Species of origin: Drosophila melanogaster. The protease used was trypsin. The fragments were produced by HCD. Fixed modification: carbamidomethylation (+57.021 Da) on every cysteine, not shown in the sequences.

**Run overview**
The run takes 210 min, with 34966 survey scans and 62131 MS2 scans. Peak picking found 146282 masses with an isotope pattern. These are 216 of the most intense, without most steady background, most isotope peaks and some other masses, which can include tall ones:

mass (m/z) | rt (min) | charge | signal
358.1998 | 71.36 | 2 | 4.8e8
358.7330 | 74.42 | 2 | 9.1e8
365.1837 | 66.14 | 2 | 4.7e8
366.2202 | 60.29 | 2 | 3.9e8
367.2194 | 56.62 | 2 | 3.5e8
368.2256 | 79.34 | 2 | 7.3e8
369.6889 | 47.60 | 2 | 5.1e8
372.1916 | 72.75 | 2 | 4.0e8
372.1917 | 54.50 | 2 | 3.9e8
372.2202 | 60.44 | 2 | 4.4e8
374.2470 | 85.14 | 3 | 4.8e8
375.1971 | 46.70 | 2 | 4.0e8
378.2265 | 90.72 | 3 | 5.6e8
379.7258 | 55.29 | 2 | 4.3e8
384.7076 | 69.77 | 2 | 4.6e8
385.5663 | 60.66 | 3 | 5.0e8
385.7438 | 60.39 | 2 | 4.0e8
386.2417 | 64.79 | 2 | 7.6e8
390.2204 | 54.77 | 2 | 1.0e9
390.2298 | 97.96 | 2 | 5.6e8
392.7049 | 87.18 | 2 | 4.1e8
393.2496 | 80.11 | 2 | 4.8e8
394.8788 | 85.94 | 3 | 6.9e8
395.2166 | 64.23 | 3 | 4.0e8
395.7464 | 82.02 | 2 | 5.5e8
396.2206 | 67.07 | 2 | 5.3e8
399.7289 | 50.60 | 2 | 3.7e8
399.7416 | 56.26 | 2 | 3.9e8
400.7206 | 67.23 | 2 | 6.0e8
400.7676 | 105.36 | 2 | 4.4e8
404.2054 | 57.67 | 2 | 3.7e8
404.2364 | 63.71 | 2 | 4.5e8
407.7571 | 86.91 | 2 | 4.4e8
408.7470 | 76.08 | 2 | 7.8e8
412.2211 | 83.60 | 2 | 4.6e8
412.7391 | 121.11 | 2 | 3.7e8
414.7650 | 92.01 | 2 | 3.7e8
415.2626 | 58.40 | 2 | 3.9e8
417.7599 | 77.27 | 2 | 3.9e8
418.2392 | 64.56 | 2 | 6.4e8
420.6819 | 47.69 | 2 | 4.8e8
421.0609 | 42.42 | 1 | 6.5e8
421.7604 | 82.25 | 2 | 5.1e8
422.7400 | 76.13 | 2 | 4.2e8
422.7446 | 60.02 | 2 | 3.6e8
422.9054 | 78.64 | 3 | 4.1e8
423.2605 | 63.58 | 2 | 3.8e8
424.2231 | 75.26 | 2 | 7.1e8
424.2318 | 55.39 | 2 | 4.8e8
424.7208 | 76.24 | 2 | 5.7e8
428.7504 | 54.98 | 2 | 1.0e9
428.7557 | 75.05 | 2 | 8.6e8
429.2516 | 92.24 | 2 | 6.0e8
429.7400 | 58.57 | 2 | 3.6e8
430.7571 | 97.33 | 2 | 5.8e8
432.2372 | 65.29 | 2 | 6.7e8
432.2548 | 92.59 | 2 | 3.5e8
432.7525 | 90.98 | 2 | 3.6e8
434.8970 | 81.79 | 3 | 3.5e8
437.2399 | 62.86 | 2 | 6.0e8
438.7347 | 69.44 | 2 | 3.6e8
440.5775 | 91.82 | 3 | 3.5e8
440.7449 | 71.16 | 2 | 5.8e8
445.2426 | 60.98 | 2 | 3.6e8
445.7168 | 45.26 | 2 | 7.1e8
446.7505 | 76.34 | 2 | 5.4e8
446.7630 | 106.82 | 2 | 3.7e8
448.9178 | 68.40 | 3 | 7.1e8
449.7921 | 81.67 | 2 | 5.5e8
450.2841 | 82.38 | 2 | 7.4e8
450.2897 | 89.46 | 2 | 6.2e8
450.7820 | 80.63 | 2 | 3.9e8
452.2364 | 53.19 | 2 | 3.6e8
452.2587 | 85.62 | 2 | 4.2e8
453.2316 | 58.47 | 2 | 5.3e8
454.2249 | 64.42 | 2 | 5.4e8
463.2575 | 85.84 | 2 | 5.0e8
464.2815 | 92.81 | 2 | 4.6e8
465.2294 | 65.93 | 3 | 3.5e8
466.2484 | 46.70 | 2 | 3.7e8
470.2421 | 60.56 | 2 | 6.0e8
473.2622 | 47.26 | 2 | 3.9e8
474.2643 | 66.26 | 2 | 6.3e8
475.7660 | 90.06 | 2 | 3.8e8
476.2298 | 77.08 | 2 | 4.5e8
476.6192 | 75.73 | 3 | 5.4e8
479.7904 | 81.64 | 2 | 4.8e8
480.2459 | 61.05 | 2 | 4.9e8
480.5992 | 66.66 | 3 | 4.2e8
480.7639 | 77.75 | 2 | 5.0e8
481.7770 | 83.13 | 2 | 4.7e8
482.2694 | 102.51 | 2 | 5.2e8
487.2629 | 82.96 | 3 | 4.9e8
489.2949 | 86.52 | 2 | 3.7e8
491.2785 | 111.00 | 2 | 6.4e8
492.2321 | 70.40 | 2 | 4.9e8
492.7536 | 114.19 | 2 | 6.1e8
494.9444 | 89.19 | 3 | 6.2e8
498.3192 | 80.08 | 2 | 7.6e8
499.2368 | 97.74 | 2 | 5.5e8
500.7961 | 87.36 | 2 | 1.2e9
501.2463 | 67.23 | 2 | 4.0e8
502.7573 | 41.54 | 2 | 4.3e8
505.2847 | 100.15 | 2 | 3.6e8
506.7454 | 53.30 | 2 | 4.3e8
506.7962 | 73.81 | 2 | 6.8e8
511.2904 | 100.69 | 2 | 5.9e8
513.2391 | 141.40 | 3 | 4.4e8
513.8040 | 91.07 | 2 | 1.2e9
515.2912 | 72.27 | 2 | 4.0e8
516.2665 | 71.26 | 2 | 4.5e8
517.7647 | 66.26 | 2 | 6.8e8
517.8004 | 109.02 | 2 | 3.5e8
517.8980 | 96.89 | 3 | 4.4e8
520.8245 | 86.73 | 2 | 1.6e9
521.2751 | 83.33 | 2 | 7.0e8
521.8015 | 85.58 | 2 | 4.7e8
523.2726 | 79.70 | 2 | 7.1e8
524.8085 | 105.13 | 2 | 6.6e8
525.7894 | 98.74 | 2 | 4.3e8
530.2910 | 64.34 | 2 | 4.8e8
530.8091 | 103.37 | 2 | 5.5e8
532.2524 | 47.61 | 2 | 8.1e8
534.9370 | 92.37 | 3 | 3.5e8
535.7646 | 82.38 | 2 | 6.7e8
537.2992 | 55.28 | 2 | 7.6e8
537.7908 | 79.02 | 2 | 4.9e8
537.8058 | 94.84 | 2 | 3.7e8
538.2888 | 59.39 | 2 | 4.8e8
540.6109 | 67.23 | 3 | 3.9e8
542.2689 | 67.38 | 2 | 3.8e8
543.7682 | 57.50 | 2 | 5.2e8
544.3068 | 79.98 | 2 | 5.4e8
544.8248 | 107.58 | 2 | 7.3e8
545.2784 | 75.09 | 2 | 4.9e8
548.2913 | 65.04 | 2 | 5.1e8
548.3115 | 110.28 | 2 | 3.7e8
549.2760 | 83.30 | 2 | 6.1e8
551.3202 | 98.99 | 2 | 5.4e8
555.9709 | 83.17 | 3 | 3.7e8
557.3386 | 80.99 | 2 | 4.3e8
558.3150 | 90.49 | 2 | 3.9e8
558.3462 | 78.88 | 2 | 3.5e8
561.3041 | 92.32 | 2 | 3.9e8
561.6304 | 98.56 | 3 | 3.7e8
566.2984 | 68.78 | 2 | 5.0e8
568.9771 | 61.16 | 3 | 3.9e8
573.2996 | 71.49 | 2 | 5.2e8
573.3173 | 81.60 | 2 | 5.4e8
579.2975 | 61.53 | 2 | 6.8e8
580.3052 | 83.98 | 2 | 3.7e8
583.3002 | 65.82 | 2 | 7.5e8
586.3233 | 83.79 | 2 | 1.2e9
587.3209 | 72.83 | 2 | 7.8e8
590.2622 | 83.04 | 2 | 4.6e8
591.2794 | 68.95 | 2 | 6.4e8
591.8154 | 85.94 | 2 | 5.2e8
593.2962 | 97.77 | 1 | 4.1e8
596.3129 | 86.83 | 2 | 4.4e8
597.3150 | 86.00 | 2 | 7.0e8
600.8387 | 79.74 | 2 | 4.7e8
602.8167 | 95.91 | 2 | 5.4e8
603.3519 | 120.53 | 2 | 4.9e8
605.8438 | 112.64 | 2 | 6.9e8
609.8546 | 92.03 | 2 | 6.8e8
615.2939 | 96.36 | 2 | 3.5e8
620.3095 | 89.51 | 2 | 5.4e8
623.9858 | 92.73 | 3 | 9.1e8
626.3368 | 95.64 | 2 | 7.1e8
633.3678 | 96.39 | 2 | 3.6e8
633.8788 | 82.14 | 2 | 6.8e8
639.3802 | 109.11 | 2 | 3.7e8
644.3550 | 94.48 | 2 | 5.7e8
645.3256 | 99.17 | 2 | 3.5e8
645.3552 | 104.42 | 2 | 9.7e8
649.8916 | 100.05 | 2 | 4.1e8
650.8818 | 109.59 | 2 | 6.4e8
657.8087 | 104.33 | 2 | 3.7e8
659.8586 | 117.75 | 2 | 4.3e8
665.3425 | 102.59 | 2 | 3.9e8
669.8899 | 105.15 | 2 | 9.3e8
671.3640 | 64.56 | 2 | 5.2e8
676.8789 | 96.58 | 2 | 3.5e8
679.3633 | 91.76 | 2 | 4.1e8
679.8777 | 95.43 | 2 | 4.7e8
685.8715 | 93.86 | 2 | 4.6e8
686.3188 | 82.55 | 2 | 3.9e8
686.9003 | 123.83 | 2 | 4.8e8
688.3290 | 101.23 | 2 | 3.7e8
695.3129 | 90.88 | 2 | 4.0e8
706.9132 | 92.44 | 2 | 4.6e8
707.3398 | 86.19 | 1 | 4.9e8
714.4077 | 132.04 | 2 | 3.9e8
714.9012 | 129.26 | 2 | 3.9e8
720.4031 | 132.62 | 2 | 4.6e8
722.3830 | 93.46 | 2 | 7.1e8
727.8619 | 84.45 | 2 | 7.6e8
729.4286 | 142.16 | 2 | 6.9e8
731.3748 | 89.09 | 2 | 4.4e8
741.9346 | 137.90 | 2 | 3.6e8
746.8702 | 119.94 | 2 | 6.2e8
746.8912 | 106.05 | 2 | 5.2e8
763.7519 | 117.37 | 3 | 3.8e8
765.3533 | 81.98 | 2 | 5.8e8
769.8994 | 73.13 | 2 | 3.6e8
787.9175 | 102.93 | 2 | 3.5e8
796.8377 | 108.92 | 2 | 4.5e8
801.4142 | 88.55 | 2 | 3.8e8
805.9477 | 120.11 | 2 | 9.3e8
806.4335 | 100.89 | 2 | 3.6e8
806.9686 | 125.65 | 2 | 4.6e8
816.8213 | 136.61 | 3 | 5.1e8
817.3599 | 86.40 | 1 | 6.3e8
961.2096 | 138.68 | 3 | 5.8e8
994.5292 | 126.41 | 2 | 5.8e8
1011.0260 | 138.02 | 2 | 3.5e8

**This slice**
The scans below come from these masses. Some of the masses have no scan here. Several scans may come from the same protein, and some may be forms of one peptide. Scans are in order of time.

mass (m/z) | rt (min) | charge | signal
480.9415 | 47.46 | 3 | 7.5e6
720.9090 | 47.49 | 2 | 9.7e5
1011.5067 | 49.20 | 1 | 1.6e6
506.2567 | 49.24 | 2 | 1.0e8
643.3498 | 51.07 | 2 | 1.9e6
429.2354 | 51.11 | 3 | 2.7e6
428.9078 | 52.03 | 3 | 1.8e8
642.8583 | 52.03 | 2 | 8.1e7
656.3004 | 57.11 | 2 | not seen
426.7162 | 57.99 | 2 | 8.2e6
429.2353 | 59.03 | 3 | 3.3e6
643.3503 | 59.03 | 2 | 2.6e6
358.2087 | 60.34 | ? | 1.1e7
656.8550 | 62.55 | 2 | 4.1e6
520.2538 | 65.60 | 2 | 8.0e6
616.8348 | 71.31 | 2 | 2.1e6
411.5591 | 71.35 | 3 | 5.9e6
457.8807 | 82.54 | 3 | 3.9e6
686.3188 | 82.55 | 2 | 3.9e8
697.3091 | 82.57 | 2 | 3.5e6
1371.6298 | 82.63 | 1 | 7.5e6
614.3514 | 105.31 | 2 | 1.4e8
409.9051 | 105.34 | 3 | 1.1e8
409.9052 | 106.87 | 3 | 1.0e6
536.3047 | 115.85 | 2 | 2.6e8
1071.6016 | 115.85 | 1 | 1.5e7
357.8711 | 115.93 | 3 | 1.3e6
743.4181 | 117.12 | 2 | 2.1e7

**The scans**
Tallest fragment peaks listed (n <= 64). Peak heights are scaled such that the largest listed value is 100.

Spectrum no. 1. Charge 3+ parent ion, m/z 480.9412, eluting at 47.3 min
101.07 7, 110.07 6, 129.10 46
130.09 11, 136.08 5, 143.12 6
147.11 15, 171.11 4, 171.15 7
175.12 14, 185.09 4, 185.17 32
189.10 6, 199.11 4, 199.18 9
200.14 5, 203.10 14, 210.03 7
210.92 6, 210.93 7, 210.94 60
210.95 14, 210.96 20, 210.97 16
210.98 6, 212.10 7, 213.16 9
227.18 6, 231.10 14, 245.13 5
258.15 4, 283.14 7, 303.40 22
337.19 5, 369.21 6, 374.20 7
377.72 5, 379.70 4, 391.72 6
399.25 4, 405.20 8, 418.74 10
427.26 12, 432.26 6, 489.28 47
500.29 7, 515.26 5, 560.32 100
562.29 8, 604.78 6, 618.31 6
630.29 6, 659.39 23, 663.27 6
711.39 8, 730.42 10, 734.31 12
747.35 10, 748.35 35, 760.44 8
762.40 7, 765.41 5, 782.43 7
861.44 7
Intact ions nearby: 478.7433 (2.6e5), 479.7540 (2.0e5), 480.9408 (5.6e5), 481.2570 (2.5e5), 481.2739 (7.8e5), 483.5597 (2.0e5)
What each peak is: 175.12: y1, 432.26: y4, 489.28: y5, 560.32: y6, 659.39: y7, 730.42: y8, 399.25: b3, 500.29: b4, 711.39: b6, 782.43: b7, 391.72: b7 2+, 245.13: y2-NH3, 765.41: b7-NH3, 258.15: internal AVS, 283.14: internal PNA
Proposed sequence: RNKTPNAVAGAVSR
Chance of being right: 99%
From: Putative ATP synthase subunit f, mitochondrial (ATPsynF, Q9W141)

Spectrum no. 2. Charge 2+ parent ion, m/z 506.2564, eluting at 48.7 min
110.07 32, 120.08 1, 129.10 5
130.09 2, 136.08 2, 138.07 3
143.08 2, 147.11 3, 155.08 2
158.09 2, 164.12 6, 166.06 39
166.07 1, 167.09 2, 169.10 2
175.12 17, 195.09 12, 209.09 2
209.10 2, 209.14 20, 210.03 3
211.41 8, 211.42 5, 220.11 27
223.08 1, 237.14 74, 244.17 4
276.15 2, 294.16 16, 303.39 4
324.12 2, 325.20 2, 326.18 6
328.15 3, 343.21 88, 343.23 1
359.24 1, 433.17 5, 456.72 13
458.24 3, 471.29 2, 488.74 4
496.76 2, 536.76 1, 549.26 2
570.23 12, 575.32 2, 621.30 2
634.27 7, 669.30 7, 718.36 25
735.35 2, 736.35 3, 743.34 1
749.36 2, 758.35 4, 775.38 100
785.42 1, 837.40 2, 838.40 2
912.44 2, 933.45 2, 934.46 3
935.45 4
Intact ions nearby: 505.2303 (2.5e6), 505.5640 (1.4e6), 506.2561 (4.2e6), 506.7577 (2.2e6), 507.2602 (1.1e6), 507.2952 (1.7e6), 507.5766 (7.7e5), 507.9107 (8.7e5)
What each peak is: 175.12: y1, 343.21: y3, 458.24: y4, 621.30: y5, 718.36: y6, 775.38: y7, 912.44: y8, 456.72: y8 2+, 237.14: b2, 294.16: b3, 669.30: b6, 837.40: b8, 158.09: y1-NH3, 325.20: y3-H2O, 326.18: y3-NH3, 758.35: y7-NH3, 276.15: b3-H2O, 209.14: a2, 155.08: internal GP, 167.09: internal HG-CO, 169.10: internal PA, 195.09: internal HG, 433.17: internal GPYD, 110.07: Imm-H, 136.08: Imm-Y, 838.40: b8 iso1
Proposed sequence: VHGPYDPAR
Chance of being right: 99%
From: Putative ATP synthase subunit f, mitochondrial (ATPsynF, Q9W141)

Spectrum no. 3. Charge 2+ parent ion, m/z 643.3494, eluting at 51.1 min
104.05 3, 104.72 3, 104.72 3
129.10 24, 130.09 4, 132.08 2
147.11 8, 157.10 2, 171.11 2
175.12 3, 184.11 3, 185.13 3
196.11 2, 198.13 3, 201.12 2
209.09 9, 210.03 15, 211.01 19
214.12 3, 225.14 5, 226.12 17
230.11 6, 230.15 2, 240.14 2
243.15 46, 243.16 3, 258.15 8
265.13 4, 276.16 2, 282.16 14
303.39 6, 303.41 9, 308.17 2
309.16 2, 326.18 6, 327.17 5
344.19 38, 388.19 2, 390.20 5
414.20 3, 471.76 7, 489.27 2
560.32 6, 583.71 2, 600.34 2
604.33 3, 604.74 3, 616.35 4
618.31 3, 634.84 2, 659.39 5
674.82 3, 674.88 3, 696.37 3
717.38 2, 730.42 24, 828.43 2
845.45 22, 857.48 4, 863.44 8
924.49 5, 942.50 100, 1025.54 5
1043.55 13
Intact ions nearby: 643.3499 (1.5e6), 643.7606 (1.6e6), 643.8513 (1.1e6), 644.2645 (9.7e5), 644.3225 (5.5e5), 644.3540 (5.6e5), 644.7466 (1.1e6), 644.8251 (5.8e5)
Compared with scan 1, the neutral mass is about 155.12 Da lighter. Recurring here: that scan's y1, y6, y7 and y8.
What each peak is: 175.12: y1, 560.32: y6, 659.39: y7, 730.42: y8, 845.45: y9, 942.50: y10, 471.76: y10 2+, 1043.55: y11, 243.15: b2, 344.19: b3, 828.43: y9-NH3, 924.49: y10-H2O, 1025.54: y11-H2O, 225.14: b2-H2O, 226.12: b2-NH3, 326.18: b3-H2O, 327.17: b3-NH3, 634.84: prec-NH3 2+, 171.11: internal AV, 230.15: internal KT, 240.14: internal AVS-H2O, 258.15: internal AVS
Proposed sequence: NKTPN(deam)AVAGAVSR
Chance of being right: 99%
From: Putative ATP synthase subunit f, mitochondrial (ATPsynF, Q9W141)

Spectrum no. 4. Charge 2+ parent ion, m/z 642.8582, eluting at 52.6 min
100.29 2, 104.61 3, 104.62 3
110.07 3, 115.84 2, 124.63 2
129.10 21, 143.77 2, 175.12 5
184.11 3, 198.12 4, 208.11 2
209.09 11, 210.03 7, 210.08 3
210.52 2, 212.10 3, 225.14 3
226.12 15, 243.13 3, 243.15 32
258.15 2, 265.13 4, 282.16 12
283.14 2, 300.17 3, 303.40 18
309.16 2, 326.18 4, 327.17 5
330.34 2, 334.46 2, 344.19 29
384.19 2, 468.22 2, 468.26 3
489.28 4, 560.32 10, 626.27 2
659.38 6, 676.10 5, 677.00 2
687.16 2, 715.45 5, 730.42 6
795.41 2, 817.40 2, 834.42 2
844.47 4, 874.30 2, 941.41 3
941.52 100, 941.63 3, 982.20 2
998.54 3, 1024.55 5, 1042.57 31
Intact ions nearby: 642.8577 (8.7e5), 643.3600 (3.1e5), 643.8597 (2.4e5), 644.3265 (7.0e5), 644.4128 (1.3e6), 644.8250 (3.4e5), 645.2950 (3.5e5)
Against scan 3, this peptide measures about 0.98 Da lighter. Recurring here: scan 3's b2, b3, y1, y6, y7 and y8. Shifted by that mass: that scan's y9 to 844.47, y10 to 941.52, y11 to 1042.57.
What each peak is: 175.12: y1, 489.28: y5, 560.32: y6, 659.38: y7, 730.42: y8, 844.47: y9, 941.52: y10, 1042.57: y11, 243.15: b2, 344.19: b3, 1024.55: y11-H2O, 225.14: b2-H2O, 226.12: b2-NH3, 326.18: b3-H2O, 327.17: b3-NH3, 184.11: internal PN-CO, 212.10: internal PN, 258.15: internal AVS, 283.14: internal PNA, 384.19: internal TPNA
Proposed sequence: NKTPNAVAGAVSR
Chance of being right: 99%
From: Putative ATP synthase subunit f, mitochondrial (ATPsynF, Q9W141)

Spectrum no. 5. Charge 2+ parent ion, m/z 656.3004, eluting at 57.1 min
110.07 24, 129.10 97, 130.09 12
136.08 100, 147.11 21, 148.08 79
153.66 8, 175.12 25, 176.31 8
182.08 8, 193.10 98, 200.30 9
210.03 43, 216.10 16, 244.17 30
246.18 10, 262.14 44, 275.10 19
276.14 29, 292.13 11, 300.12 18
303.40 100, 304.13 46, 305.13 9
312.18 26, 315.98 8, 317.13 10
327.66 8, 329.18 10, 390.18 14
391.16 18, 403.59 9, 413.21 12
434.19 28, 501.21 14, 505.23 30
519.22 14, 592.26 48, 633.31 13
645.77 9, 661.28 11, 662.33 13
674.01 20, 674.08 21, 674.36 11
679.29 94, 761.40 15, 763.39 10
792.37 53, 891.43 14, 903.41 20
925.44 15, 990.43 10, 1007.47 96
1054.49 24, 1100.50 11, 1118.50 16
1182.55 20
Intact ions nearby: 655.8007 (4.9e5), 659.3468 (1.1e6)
What each peak is: 175.12: y1, 505.23: y4, 592.26: y5, 679.29: y6, 792.37: y7, 304.13: b3, 391.16: b4, 661.28: y6-H2O, 903.41: y8-H2O, 990.43: b10-H2O, 276.14: a3
Proposed sequence: MATSEISSSNER
Chance of being right: 95%
From: RE69682p (Dmel\CG13001, Q9VX94)

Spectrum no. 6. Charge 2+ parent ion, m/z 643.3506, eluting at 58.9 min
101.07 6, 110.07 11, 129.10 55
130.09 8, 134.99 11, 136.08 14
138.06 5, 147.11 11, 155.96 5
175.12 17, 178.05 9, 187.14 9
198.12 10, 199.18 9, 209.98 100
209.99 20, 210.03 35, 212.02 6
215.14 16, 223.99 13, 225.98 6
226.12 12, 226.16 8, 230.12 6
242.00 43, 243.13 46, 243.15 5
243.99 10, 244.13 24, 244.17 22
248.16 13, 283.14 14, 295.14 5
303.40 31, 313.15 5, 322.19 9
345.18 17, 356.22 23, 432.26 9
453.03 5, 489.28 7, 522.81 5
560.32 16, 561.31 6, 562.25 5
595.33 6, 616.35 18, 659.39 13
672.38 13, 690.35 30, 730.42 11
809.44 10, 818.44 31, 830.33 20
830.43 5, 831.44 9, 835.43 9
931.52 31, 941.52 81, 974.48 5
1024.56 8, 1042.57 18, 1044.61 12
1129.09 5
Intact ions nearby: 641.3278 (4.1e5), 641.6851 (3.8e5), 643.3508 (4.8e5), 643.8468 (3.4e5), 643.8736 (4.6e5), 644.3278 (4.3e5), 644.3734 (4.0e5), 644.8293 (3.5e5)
Same precursor as scan 3, but 8 min later. A modification may sit on another residue here, which would move the fragments between the two sites. The peaks in common include that scan's y1, y6, y7 and y8.
What each peak is: 175.12: y1, 432.26: y4, 489.28: y5, 560.32: y6, 659.39: y7, 730.42: y8, 941.52: y10, 1042.57: y11, 244.13: b2, 345.18: b3, 226.12: b2-H2O, 283.14: internal PNA, 295.14: internal TPN-H2O, 313.15: internal TPN
Proposed sequence: N(deam)KTPNAVAGAVSR
Chance of being right: 99%
From: Putative ATP synthase subunit f, mitochondrial (ATPsynF, Q9W141)

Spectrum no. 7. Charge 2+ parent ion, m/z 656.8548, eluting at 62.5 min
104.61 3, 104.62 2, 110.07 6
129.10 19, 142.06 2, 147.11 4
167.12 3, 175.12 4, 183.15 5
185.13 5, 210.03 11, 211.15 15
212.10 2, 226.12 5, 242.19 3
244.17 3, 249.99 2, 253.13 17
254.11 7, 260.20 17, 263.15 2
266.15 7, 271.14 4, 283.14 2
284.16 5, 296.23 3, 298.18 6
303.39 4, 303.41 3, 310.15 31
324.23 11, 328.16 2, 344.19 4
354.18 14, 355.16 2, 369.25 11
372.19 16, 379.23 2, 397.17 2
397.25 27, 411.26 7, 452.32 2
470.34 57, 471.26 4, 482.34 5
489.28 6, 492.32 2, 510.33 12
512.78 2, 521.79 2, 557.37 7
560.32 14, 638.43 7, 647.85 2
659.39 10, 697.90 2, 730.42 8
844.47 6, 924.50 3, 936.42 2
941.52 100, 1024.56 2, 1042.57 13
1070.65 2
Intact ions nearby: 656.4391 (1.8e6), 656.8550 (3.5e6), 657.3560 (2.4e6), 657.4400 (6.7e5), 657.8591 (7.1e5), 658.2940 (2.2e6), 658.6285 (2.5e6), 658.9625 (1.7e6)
Against scan 4, the neutral mass is about 27.99 Da heavier. The peaks in common include that scan's y1, y5, y6, y7, y8, y9, y10 and y11. Moved by the same mass: scan 4's b2 to 271.14, b3 to 372.19.
What each peak is: 175.12: y1, 489.28: y5, 560.32: y6, 659.39: y7, 730.42: y8, 844.47: y9, 941.52: y10, 471.26: y10 2+, 1042.57: y11, 521.79: y11 2+, 271.14: b2, 372.19: b3, 924.50: y10-NH3, 1024.56: y11-H2O, 512.78: y11-H2O 2+, 253.13: b2-H2O, 254.11: b2-NH3, 354.18: b3-H2O, 355.16: b3-NH3, 344.19: a3, 647.85: prec-H2O 2+, 212.10: internal PN, 283.14: internal PNA
Proposed sequence: (fo)-NKTPNAVAGAVSR
Chance of being right: 85%
From: Putative ATP synthase subunit f, mitochondrial (ATPsynF, Q9W141)

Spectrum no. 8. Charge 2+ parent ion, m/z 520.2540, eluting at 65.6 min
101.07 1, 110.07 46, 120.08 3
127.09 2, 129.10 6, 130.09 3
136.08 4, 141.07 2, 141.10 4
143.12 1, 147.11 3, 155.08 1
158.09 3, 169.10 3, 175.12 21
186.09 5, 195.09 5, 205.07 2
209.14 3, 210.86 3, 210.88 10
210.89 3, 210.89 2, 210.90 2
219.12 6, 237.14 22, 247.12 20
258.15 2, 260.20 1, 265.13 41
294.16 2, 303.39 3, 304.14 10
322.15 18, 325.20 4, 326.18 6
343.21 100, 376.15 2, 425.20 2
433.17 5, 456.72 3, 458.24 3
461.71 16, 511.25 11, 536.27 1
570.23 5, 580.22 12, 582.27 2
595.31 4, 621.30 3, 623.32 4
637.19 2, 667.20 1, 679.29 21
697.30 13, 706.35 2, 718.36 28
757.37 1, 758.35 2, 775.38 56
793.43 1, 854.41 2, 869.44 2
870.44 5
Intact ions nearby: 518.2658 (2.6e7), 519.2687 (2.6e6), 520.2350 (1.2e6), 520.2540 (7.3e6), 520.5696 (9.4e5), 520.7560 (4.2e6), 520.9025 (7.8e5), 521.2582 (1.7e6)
Against scan 2, this peptide measures about 28.00 Da heavier. The peaks in common include scan 2's y1, y3, y4, y5, y6, y7 and y8 2+. Moved by the same mass: scan 2's b2 to 265.13, b3 to 322.15, b6 to 697.30.
What each peak is: 175.12: y1, 343.21: y3, 458.24: y4, 621.30: y5, 718.36: y6, 775.38: y7, 456.72: y8 2+, 265.13: b2, 322.15: b3, 582.27: b5, 697.30: b6, 158.09: y1-NH3, 325.20: y3-H2O, 326.18: y3-NH3, 757.37: y7-H2O, 758.35: y7-NH3, 247.12: b2-H2O, 304.14: b3-H2O, 679.29: b6-H2O, 237.14: a2, 294.16: a3, 511.25: prec-H2O 2+, 127.09: internal GP-CO, 141.10: internal PA-CO, 155.08: internal GP, 169.10: internal PA, 195.09: internal HG, 376.15: internal PYD, 433.17: internal GPYD, 110.07: Imm-H, 136.08: Imm-Y
Proposed sequence: (fo)-VHGPYDPAR
Chance of being right: 70%
From: Putative ATP synthase subunit f, mitochondrial (ATPsynF, Q9W141), if the peptide is right

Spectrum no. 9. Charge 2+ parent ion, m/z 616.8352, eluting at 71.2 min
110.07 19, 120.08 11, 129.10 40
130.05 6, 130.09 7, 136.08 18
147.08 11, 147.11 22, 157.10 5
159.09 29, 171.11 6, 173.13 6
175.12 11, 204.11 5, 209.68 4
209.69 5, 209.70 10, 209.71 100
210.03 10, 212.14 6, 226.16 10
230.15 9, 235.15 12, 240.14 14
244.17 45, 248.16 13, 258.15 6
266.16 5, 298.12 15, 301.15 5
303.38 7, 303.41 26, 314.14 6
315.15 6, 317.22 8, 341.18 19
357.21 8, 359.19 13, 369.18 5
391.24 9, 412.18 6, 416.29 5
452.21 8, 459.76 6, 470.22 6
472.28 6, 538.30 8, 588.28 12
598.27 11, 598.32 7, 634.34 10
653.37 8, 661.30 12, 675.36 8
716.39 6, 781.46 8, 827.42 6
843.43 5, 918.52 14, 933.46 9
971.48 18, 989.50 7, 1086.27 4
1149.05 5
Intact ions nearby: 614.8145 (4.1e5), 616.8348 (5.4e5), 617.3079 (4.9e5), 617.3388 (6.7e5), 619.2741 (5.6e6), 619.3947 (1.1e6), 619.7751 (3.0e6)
What each peak is: 147.11: y1, 244.17: y2, 391.24: y3, 653.37: y5, 781.46: y6, 918.52: y7, 459.76: y7 2+, 315.15: b2, 452.21: b3, 989.50: b7, 129.10: y1-H2O, 130.09: y1-NH3, 226.16: y2-H2O, 298.12: b2-NH3, 538.30: internal KYVF, 110.07: Imm-H, 120.08: Imm-F, 136.08: Imm-Y, 159.09: Imm-W
Proposed sequence: WQHKYVFPK
Chance of being right: 99%
From: Putative ATP synthase subunit f, mitochondrial (ATPsynF, Q9W141)

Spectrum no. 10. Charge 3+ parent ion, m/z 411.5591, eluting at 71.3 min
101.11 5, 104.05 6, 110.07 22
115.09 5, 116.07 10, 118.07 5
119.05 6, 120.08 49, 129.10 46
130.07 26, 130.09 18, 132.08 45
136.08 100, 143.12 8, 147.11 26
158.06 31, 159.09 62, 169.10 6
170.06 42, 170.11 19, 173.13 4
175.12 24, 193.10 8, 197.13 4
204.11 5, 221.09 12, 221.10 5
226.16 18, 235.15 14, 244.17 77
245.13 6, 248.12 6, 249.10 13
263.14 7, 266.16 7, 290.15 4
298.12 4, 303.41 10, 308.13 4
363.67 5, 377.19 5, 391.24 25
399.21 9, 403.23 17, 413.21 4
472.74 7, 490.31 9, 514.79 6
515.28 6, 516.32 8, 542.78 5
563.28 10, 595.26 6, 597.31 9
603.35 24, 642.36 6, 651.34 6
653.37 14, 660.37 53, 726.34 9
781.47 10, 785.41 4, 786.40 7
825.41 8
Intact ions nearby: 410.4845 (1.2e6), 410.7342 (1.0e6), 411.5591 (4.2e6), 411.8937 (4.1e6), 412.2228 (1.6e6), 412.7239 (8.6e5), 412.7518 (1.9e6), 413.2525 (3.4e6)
The same neutral mass as scan 9, at another charge and at about the same time. Shared peaks include that scan's y1, y2, y3, y5 and y6.
What each peak is: 147.11: y1, 244.17: y2, 391.24: y3, 490.31: y4, 653.37: y5, 781.47: y6, 129.10: y1-H2O, 130.09: y1-NH3, 226.16: y2-H2O, 515.28: y8-NH3 2+, 298.12: b2-NH3, 563.28: b4-NH3, 726.34: b5-NH3, 363.67: b5-NH3 2+, 825.41: b6-NH3, 413.21: b6-NH3 2+, 235.15: internal YV-CO, 245.13: internal FP, 263.14: internal YV, 266.16: internal HK, 101.11: Imm-K, 110.07: Imm-H, 120.08: Imm-F, 136.08: Imm-Y, 159.09: Imm-W
Proposed sequence: WQHKYVFPK
Chance of being right: 99%
From: Putative ATP synthase subunit f, mitochondrial (ATPsynF, Q9W141)

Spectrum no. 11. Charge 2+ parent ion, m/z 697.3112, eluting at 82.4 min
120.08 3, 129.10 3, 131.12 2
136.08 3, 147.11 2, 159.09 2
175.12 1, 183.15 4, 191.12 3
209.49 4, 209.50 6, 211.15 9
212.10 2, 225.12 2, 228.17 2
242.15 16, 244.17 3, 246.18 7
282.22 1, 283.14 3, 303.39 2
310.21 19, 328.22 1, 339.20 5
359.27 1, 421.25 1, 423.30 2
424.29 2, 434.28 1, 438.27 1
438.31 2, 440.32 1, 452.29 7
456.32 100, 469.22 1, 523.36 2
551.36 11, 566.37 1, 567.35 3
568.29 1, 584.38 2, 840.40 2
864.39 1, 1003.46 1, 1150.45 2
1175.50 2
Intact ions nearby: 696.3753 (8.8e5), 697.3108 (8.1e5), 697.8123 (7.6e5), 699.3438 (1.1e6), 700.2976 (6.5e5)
What each peak is: 147.11: y1, 244.17: y2, 840.40: y7, 1003.46: y8, 1175.50: y10, 1150.45: b10, 129.10: y1-H2O, 191.12: a2, 120.08: Imm-F, 136.08: Imm-Y
Proposed sequence: AFGDYPAEYNPK with a sodium ion in place of a proton (+21.982 Da) (unlocalised)
Chance of being right: 40%
From: Putative ATP synthase subunit f, mitochondrial (ATPsynF, Q9W141), if the peptide is right

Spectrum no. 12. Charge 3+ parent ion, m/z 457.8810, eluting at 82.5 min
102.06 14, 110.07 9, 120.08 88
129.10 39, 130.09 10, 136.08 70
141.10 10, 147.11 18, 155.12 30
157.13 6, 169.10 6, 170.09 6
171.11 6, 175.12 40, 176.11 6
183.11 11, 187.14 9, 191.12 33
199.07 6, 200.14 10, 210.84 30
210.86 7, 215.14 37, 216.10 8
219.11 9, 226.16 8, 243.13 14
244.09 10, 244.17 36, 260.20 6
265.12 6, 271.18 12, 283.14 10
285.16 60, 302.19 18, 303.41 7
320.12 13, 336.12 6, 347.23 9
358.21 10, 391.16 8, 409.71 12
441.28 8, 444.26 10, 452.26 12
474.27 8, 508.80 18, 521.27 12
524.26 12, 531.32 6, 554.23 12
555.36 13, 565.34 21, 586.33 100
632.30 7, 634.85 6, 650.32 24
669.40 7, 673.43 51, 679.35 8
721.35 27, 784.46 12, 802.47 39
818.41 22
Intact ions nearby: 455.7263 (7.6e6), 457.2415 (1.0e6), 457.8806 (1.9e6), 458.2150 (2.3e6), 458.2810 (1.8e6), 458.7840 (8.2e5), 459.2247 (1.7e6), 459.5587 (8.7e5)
What each peak is: 147.11: y1, 244.17: y2, 358.21: y3, 521.27: y4, 650.32: y5, 721.35: y6, 818.41: y7, 409.71: y7 2+, 219.11: b2, 391.16: b4, 554.23: b5, 129.10: y1-H2O, 130.09: y1-NH3, 226.16: y2-H2O, 632.30: y5-H2O, 191.12: a2, 320.12: internal FGD, 336.12: internal GDY, 102.06: Imm-E, 120.08: Imm-F, 136.08: Imm-Y
Proposed sequence: AFGDYPAEYNPK
Chance of being right: 99%
From: Putative ATP synthase subunit f, mitochondrial (ATPsynF, Q9W141)

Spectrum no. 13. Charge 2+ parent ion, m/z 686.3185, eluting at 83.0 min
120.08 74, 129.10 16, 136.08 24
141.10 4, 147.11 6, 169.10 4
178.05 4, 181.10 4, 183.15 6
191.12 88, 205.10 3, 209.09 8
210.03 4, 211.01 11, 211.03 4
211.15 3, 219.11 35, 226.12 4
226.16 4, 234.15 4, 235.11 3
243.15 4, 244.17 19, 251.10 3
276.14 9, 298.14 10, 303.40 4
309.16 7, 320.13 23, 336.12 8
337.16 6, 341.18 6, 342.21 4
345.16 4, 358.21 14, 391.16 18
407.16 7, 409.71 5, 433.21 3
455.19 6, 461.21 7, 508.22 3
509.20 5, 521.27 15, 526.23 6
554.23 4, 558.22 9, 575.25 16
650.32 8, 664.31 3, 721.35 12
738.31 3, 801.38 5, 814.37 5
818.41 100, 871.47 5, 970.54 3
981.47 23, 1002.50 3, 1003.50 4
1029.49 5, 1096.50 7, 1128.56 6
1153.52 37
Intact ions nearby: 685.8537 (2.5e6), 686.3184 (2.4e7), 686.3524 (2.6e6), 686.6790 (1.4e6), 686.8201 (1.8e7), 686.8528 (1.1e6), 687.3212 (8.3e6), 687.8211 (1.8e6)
The same neutral mass as scan 12, at another charge. Shared peaks include scan 12's y1, y2, y3, y4, y5, y6, y7 and y7 2+.
What each peak is: 147.11: y1, 244.17: y2, 358.21: y3, 521.27: y4, 650.32: y5, 721.35: y6, 818.41: y7, 409.71: y7 2+, 981.47: y8, 1096.50: y9, 1153.52: y10, 219.11: b2, 276.14: b3, 391.16: b4, 554.23: b5, 129.10: y1-H2O, 226.16: y2-H2O, 341.18: y3-NH3, 801.38: y7-NH3, 191.12: a2, 526.23: a5, 141.10: internal PA-CO, 169.10: internal PA, 205.10: internal FG, 298.14: internal PAE, 320.13: internal FGD, 336.12: internal GDY, 407.16: internal EYN, 461.21: internal YPAE, 575.25: internal PAEYN, 120.08: Imm-F, 136.08: Imm-Y
Proposed sequence: AFGDYPAEYNPK
Chance of being right: 99%
From: Putative ATP synthase subunit f, mitochondrial (ATPsynF, Q9W141)

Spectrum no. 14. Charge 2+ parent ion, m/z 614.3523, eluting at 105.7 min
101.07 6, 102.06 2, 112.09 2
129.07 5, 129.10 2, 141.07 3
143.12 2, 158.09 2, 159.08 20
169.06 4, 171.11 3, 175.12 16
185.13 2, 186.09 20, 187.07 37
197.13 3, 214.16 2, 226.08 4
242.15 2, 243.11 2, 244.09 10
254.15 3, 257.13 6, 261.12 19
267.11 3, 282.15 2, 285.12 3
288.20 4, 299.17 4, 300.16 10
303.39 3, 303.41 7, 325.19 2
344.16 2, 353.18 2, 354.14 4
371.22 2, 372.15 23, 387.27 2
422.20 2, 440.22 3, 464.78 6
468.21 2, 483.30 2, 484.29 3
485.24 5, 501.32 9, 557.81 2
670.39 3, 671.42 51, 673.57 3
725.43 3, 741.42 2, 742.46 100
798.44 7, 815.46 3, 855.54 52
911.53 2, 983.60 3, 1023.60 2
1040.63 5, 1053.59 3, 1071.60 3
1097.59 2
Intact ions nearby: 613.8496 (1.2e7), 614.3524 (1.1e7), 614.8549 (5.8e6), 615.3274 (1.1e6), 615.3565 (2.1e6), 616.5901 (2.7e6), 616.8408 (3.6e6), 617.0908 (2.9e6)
What each peak is: 175.12: y1, 815.46: y7, 464.78: y8 2+, 557.81: y10 2+, 171.11: b2, 300.16: b3, 1053.59: b10, 158.09: y1-NH3, 371.22: y3-NH3, 670.39: y5-NH3, 741.42: y6-NH3, 798.44: y7-NH3, 911.53: y8-NH3, 1097.59: y10-NH3, 282.15: b3-H2O, 143.12: a2, 102.06: Imm-E, 112.09: Imm-R-NH3
Proposed sequence: LGEIGAWLGRR
Chance of being right: 95%
From: Putative ATP synthase subunit f, mitochondrial (ATPsynF, Q9W141)

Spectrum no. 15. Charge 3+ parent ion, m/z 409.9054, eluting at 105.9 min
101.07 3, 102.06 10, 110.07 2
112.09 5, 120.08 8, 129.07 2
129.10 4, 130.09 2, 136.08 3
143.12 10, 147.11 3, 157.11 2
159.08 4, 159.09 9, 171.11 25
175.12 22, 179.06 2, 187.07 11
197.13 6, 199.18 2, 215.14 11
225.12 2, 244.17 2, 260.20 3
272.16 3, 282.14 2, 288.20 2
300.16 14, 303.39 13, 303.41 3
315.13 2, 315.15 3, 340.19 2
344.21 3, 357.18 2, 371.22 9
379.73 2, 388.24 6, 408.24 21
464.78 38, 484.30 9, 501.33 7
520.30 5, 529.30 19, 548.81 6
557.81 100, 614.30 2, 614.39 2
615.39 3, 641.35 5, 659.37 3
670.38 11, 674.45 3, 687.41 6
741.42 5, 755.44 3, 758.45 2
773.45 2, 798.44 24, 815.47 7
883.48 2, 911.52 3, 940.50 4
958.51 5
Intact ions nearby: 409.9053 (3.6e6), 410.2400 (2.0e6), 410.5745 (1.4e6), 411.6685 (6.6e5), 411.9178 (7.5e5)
Same neutral mass as scan 14, at another charge and at about the same time. Recurring here: that scan's b2, b3, y1, y7, y8 2+ and y10 2+.
What each peak is: 175.12: y1, 388.24: y3, 501.33: y4, 687.41: y5, 344.21: y5 2+, 758.45: y6, 379.73: y6 2+, 815.47: y7, 408.24: y7 2+, 464.78: y8 2+, 529.30: y9 2+, 557.81: y10 2+, 171.11: b2, 300.16: b3, 157.11: y1-H2O, 371.22: y3-NH3, 484.30: y4-NH3, 670.38: y5-NH3, 741.42: y6-NH3, 798.44: y7-NH3, 911.52: y8-NH3, 520.30: y9-H2O 2+, 548.81: y10-H2O 2+, 282.14: b3-H2O, 143.12: a2, 272.16: a3, 101.07: internal GA-CO, 129.07: internal GA, 159.08: internal GE-CO, 187.07: internal GE, 315.15: internal GAW, 357.18: internal GEIG, 102.06: Imm-E, 112.09: Imm-R-NH3, 159.09: Imm-W
Proposed sequence: LGEIGAWLGRR
Chance of being right: 99%
From: Putative ATP synthase subunit f, mitochondrial (ATPsynF, Q9W141)

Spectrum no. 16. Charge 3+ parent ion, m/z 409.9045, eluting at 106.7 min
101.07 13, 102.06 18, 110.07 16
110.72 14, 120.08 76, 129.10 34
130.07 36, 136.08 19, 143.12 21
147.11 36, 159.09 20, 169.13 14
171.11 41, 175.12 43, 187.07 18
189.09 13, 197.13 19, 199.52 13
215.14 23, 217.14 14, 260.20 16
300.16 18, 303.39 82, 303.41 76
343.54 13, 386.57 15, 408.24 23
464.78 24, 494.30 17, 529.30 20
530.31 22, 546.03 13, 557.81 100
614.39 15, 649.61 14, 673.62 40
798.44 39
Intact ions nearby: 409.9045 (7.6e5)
The same neutral mass as scan 14, in a different charge state. The peaks in common include that scan's b2, b3, y1, y8 2+ and y10 2+.
What each peak is: 175.12: y1, 408.24: y7 2+, 464.78: y8 2+, 529.30: y9 2+, 557.81: y10 2+, 171.11: b2, 300.16: b3, 798.44: y7-NH3, 143.12: a2, 102.06: Imm-E, 159.09: Imm-W
Proposed sequence: LGEIGAWLGRR
Chance of being right: 99%
From: Putative ATP synthase subunit f, mitochondrial (ATPsynF, Q9W141)

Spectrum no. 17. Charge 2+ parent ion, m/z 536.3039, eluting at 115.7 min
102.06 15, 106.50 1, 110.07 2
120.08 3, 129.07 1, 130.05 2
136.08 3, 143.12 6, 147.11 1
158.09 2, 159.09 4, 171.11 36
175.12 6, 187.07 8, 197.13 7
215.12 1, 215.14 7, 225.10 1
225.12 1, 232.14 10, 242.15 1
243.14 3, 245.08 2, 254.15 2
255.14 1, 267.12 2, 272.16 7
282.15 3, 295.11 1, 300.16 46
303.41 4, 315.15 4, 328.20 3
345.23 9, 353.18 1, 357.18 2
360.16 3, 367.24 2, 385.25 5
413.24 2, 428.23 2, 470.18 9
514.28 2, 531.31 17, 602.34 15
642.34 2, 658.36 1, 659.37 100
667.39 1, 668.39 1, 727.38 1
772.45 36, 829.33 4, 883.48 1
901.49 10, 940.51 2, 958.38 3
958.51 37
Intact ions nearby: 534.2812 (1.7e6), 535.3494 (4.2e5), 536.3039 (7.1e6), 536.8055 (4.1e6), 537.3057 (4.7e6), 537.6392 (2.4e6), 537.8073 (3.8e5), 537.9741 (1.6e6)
Relative to scan 14, the neutral mass is about 156.10 Da lighter. Shared peaks include that scan's b2, b3 and y1. Moved by the same mass: scan 14's y7 to 659.37 (y6 here).
What each peak is: 175.12: y1, 232.14: y2, 345.23: y3, 531.31: y4, 602.34: y5, 659.37: y6, 772.45: y7, 901.49: y8, 958.51: y9, 171.11: b2, 300.16: b3, 413.24: b4, 727.38: b7, 158.09: y1-NH3, 215.12: y2-NH3, 328.20: y3-NH3, 514.28: y4-NH3, 642.34: y6-NH3, 883.48: y8-H2O, 940.51: y9-H2O, 282.15: b3-H2O, 143.12: a2, 272.16: a3, 385.25: a4, 129.07: internal GA, 187.07: internal GE, 215.14: internal EI-CO, 225.12: internal EI-H2O, 242.15: internal IGA, 243.14: internal EI, 315.15: internal GAW, 357.18: internal GEIG, 428.23: internal IGAW, 102.06: Imm-E, 159.09: Imm-W
Proposed sequence: LGEIGAWLGR
Chance of being right: 99%
From: Putative ATP synthase subunit f, mitochondrial (ATPsynF, Q9W141)

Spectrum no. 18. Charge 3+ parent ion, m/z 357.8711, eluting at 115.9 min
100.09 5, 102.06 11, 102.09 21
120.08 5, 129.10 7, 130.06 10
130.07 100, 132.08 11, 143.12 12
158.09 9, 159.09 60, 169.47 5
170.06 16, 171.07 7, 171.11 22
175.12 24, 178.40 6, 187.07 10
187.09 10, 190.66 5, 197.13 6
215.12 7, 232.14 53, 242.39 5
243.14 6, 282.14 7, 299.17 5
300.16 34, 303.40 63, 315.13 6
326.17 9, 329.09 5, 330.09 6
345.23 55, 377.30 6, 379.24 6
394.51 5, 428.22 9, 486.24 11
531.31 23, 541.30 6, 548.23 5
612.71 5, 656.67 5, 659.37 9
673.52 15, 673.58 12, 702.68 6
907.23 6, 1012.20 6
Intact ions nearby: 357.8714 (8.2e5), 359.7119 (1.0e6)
The same neutral mass as scan 17, in a different charge state and at about the same time. The peaks in common include that scan's b2, b3, y1, y2, y3, y4 and y6.
What each peak is: 175.12: y1, 232.14: y2, 345.23: y3, 531.31: y4, 659.37: y6, 171.11: b2, 300.16: b3, 541.30: b6, 158.09: y1-NH3, 215.12: y2-NH3, 282.14: b3-H2O, 143.12: a2, 187.07: internal GE, 243.14: internal EI, 102.06: Imm-E, 159.09: Imm-W
Proposed sequence: LGEIGAWLGR
Chance of being right: 99%
From: Putative ATP synthase subunit f, mitochondrial (ATPsynF, Q9W141)

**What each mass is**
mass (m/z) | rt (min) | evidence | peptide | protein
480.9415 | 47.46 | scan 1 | RNKTPNAVAGAVSR | ATPsynF
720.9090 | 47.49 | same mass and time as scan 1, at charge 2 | RNKTPNAVAGAVSR | ATPsynF
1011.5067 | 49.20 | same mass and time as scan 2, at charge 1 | VHGPYDPAR | ATPsynF
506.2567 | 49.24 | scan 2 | VHGPYDPAR | ATPsynF
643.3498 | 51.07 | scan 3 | NKTPN(deam)AVAGAVSR | ATPsynF
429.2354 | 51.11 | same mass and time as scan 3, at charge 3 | NKTPN(deam)AVAGAVSR | ATPsynF
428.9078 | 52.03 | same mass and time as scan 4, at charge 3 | NKTPNAVAGAVSR | ATPsynF
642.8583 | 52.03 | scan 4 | NKTPNAVAGAVSR | ATPsynF
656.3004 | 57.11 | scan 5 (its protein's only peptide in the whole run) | MATSEISSSNER | RE69682p (Q9VX94) (rests on one peptide)
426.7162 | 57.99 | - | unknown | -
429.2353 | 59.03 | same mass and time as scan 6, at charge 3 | N(deam)KTPNAVAGAVSR | ATPsynF
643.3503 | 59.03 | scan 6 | N(deam)KTPNAVAGAVSR | ATPsynF
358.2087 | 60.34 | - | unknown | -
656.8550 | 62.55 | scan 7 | (fo)-NKTPNAVAGAVSR | ATPsynF
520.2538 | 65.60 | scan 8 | (fo)-VHGPYDPAR (uncertain) | ATPsynF, if the peptide is right
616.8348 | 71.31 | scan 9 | WQHKYVFPK | ATPsynF
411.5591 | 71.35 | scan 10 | WQHKYVFPK | ATPsynF
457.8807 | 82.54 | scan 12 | AFGDYPAEYNPK | ATPsynF
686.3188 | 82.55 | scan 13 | AFGDYPAEYNPK | ATPsynF
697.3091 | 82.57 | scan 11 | AFGDYPAEYNPK plus a sodium ion in place of a proton (+21.982 Da), site not determined (only a guess) | ATPsynF, if the peptide is right
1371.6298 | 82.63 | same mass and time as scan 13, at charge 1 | AFGDYPAEYNPK | ATPsynF
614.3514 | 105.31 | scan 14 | LGEIGAWLGRR | ATPsynF
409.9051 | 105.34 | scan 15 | LGEIGAWLGRR | ATPsynF
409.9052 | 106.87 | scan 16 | LGEIGAWLGRR | ATPsynF
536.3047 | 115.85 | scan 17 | LGEIGAWLGR | ATPsynF
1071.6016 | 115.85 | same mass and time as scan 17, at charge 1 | LGEIGAWLGR | ATPsynF
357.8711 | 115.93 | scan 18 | LGEIGAWLGR | ATPsynF
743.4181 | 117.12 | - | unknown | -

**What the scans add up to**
- Scans 1, 2, 3, 4, 6, 7, 9, 10, 12, 13, 14, 15, 16, 17 and 18: 7 peptides of Putative ATP synthase subunit f, mitochondrial (ATPsynF, Q9W141). These scans cover residues 2-22, 36-59 and 64-72 of its 107 residues. Scans 8 and 11 may belong here too.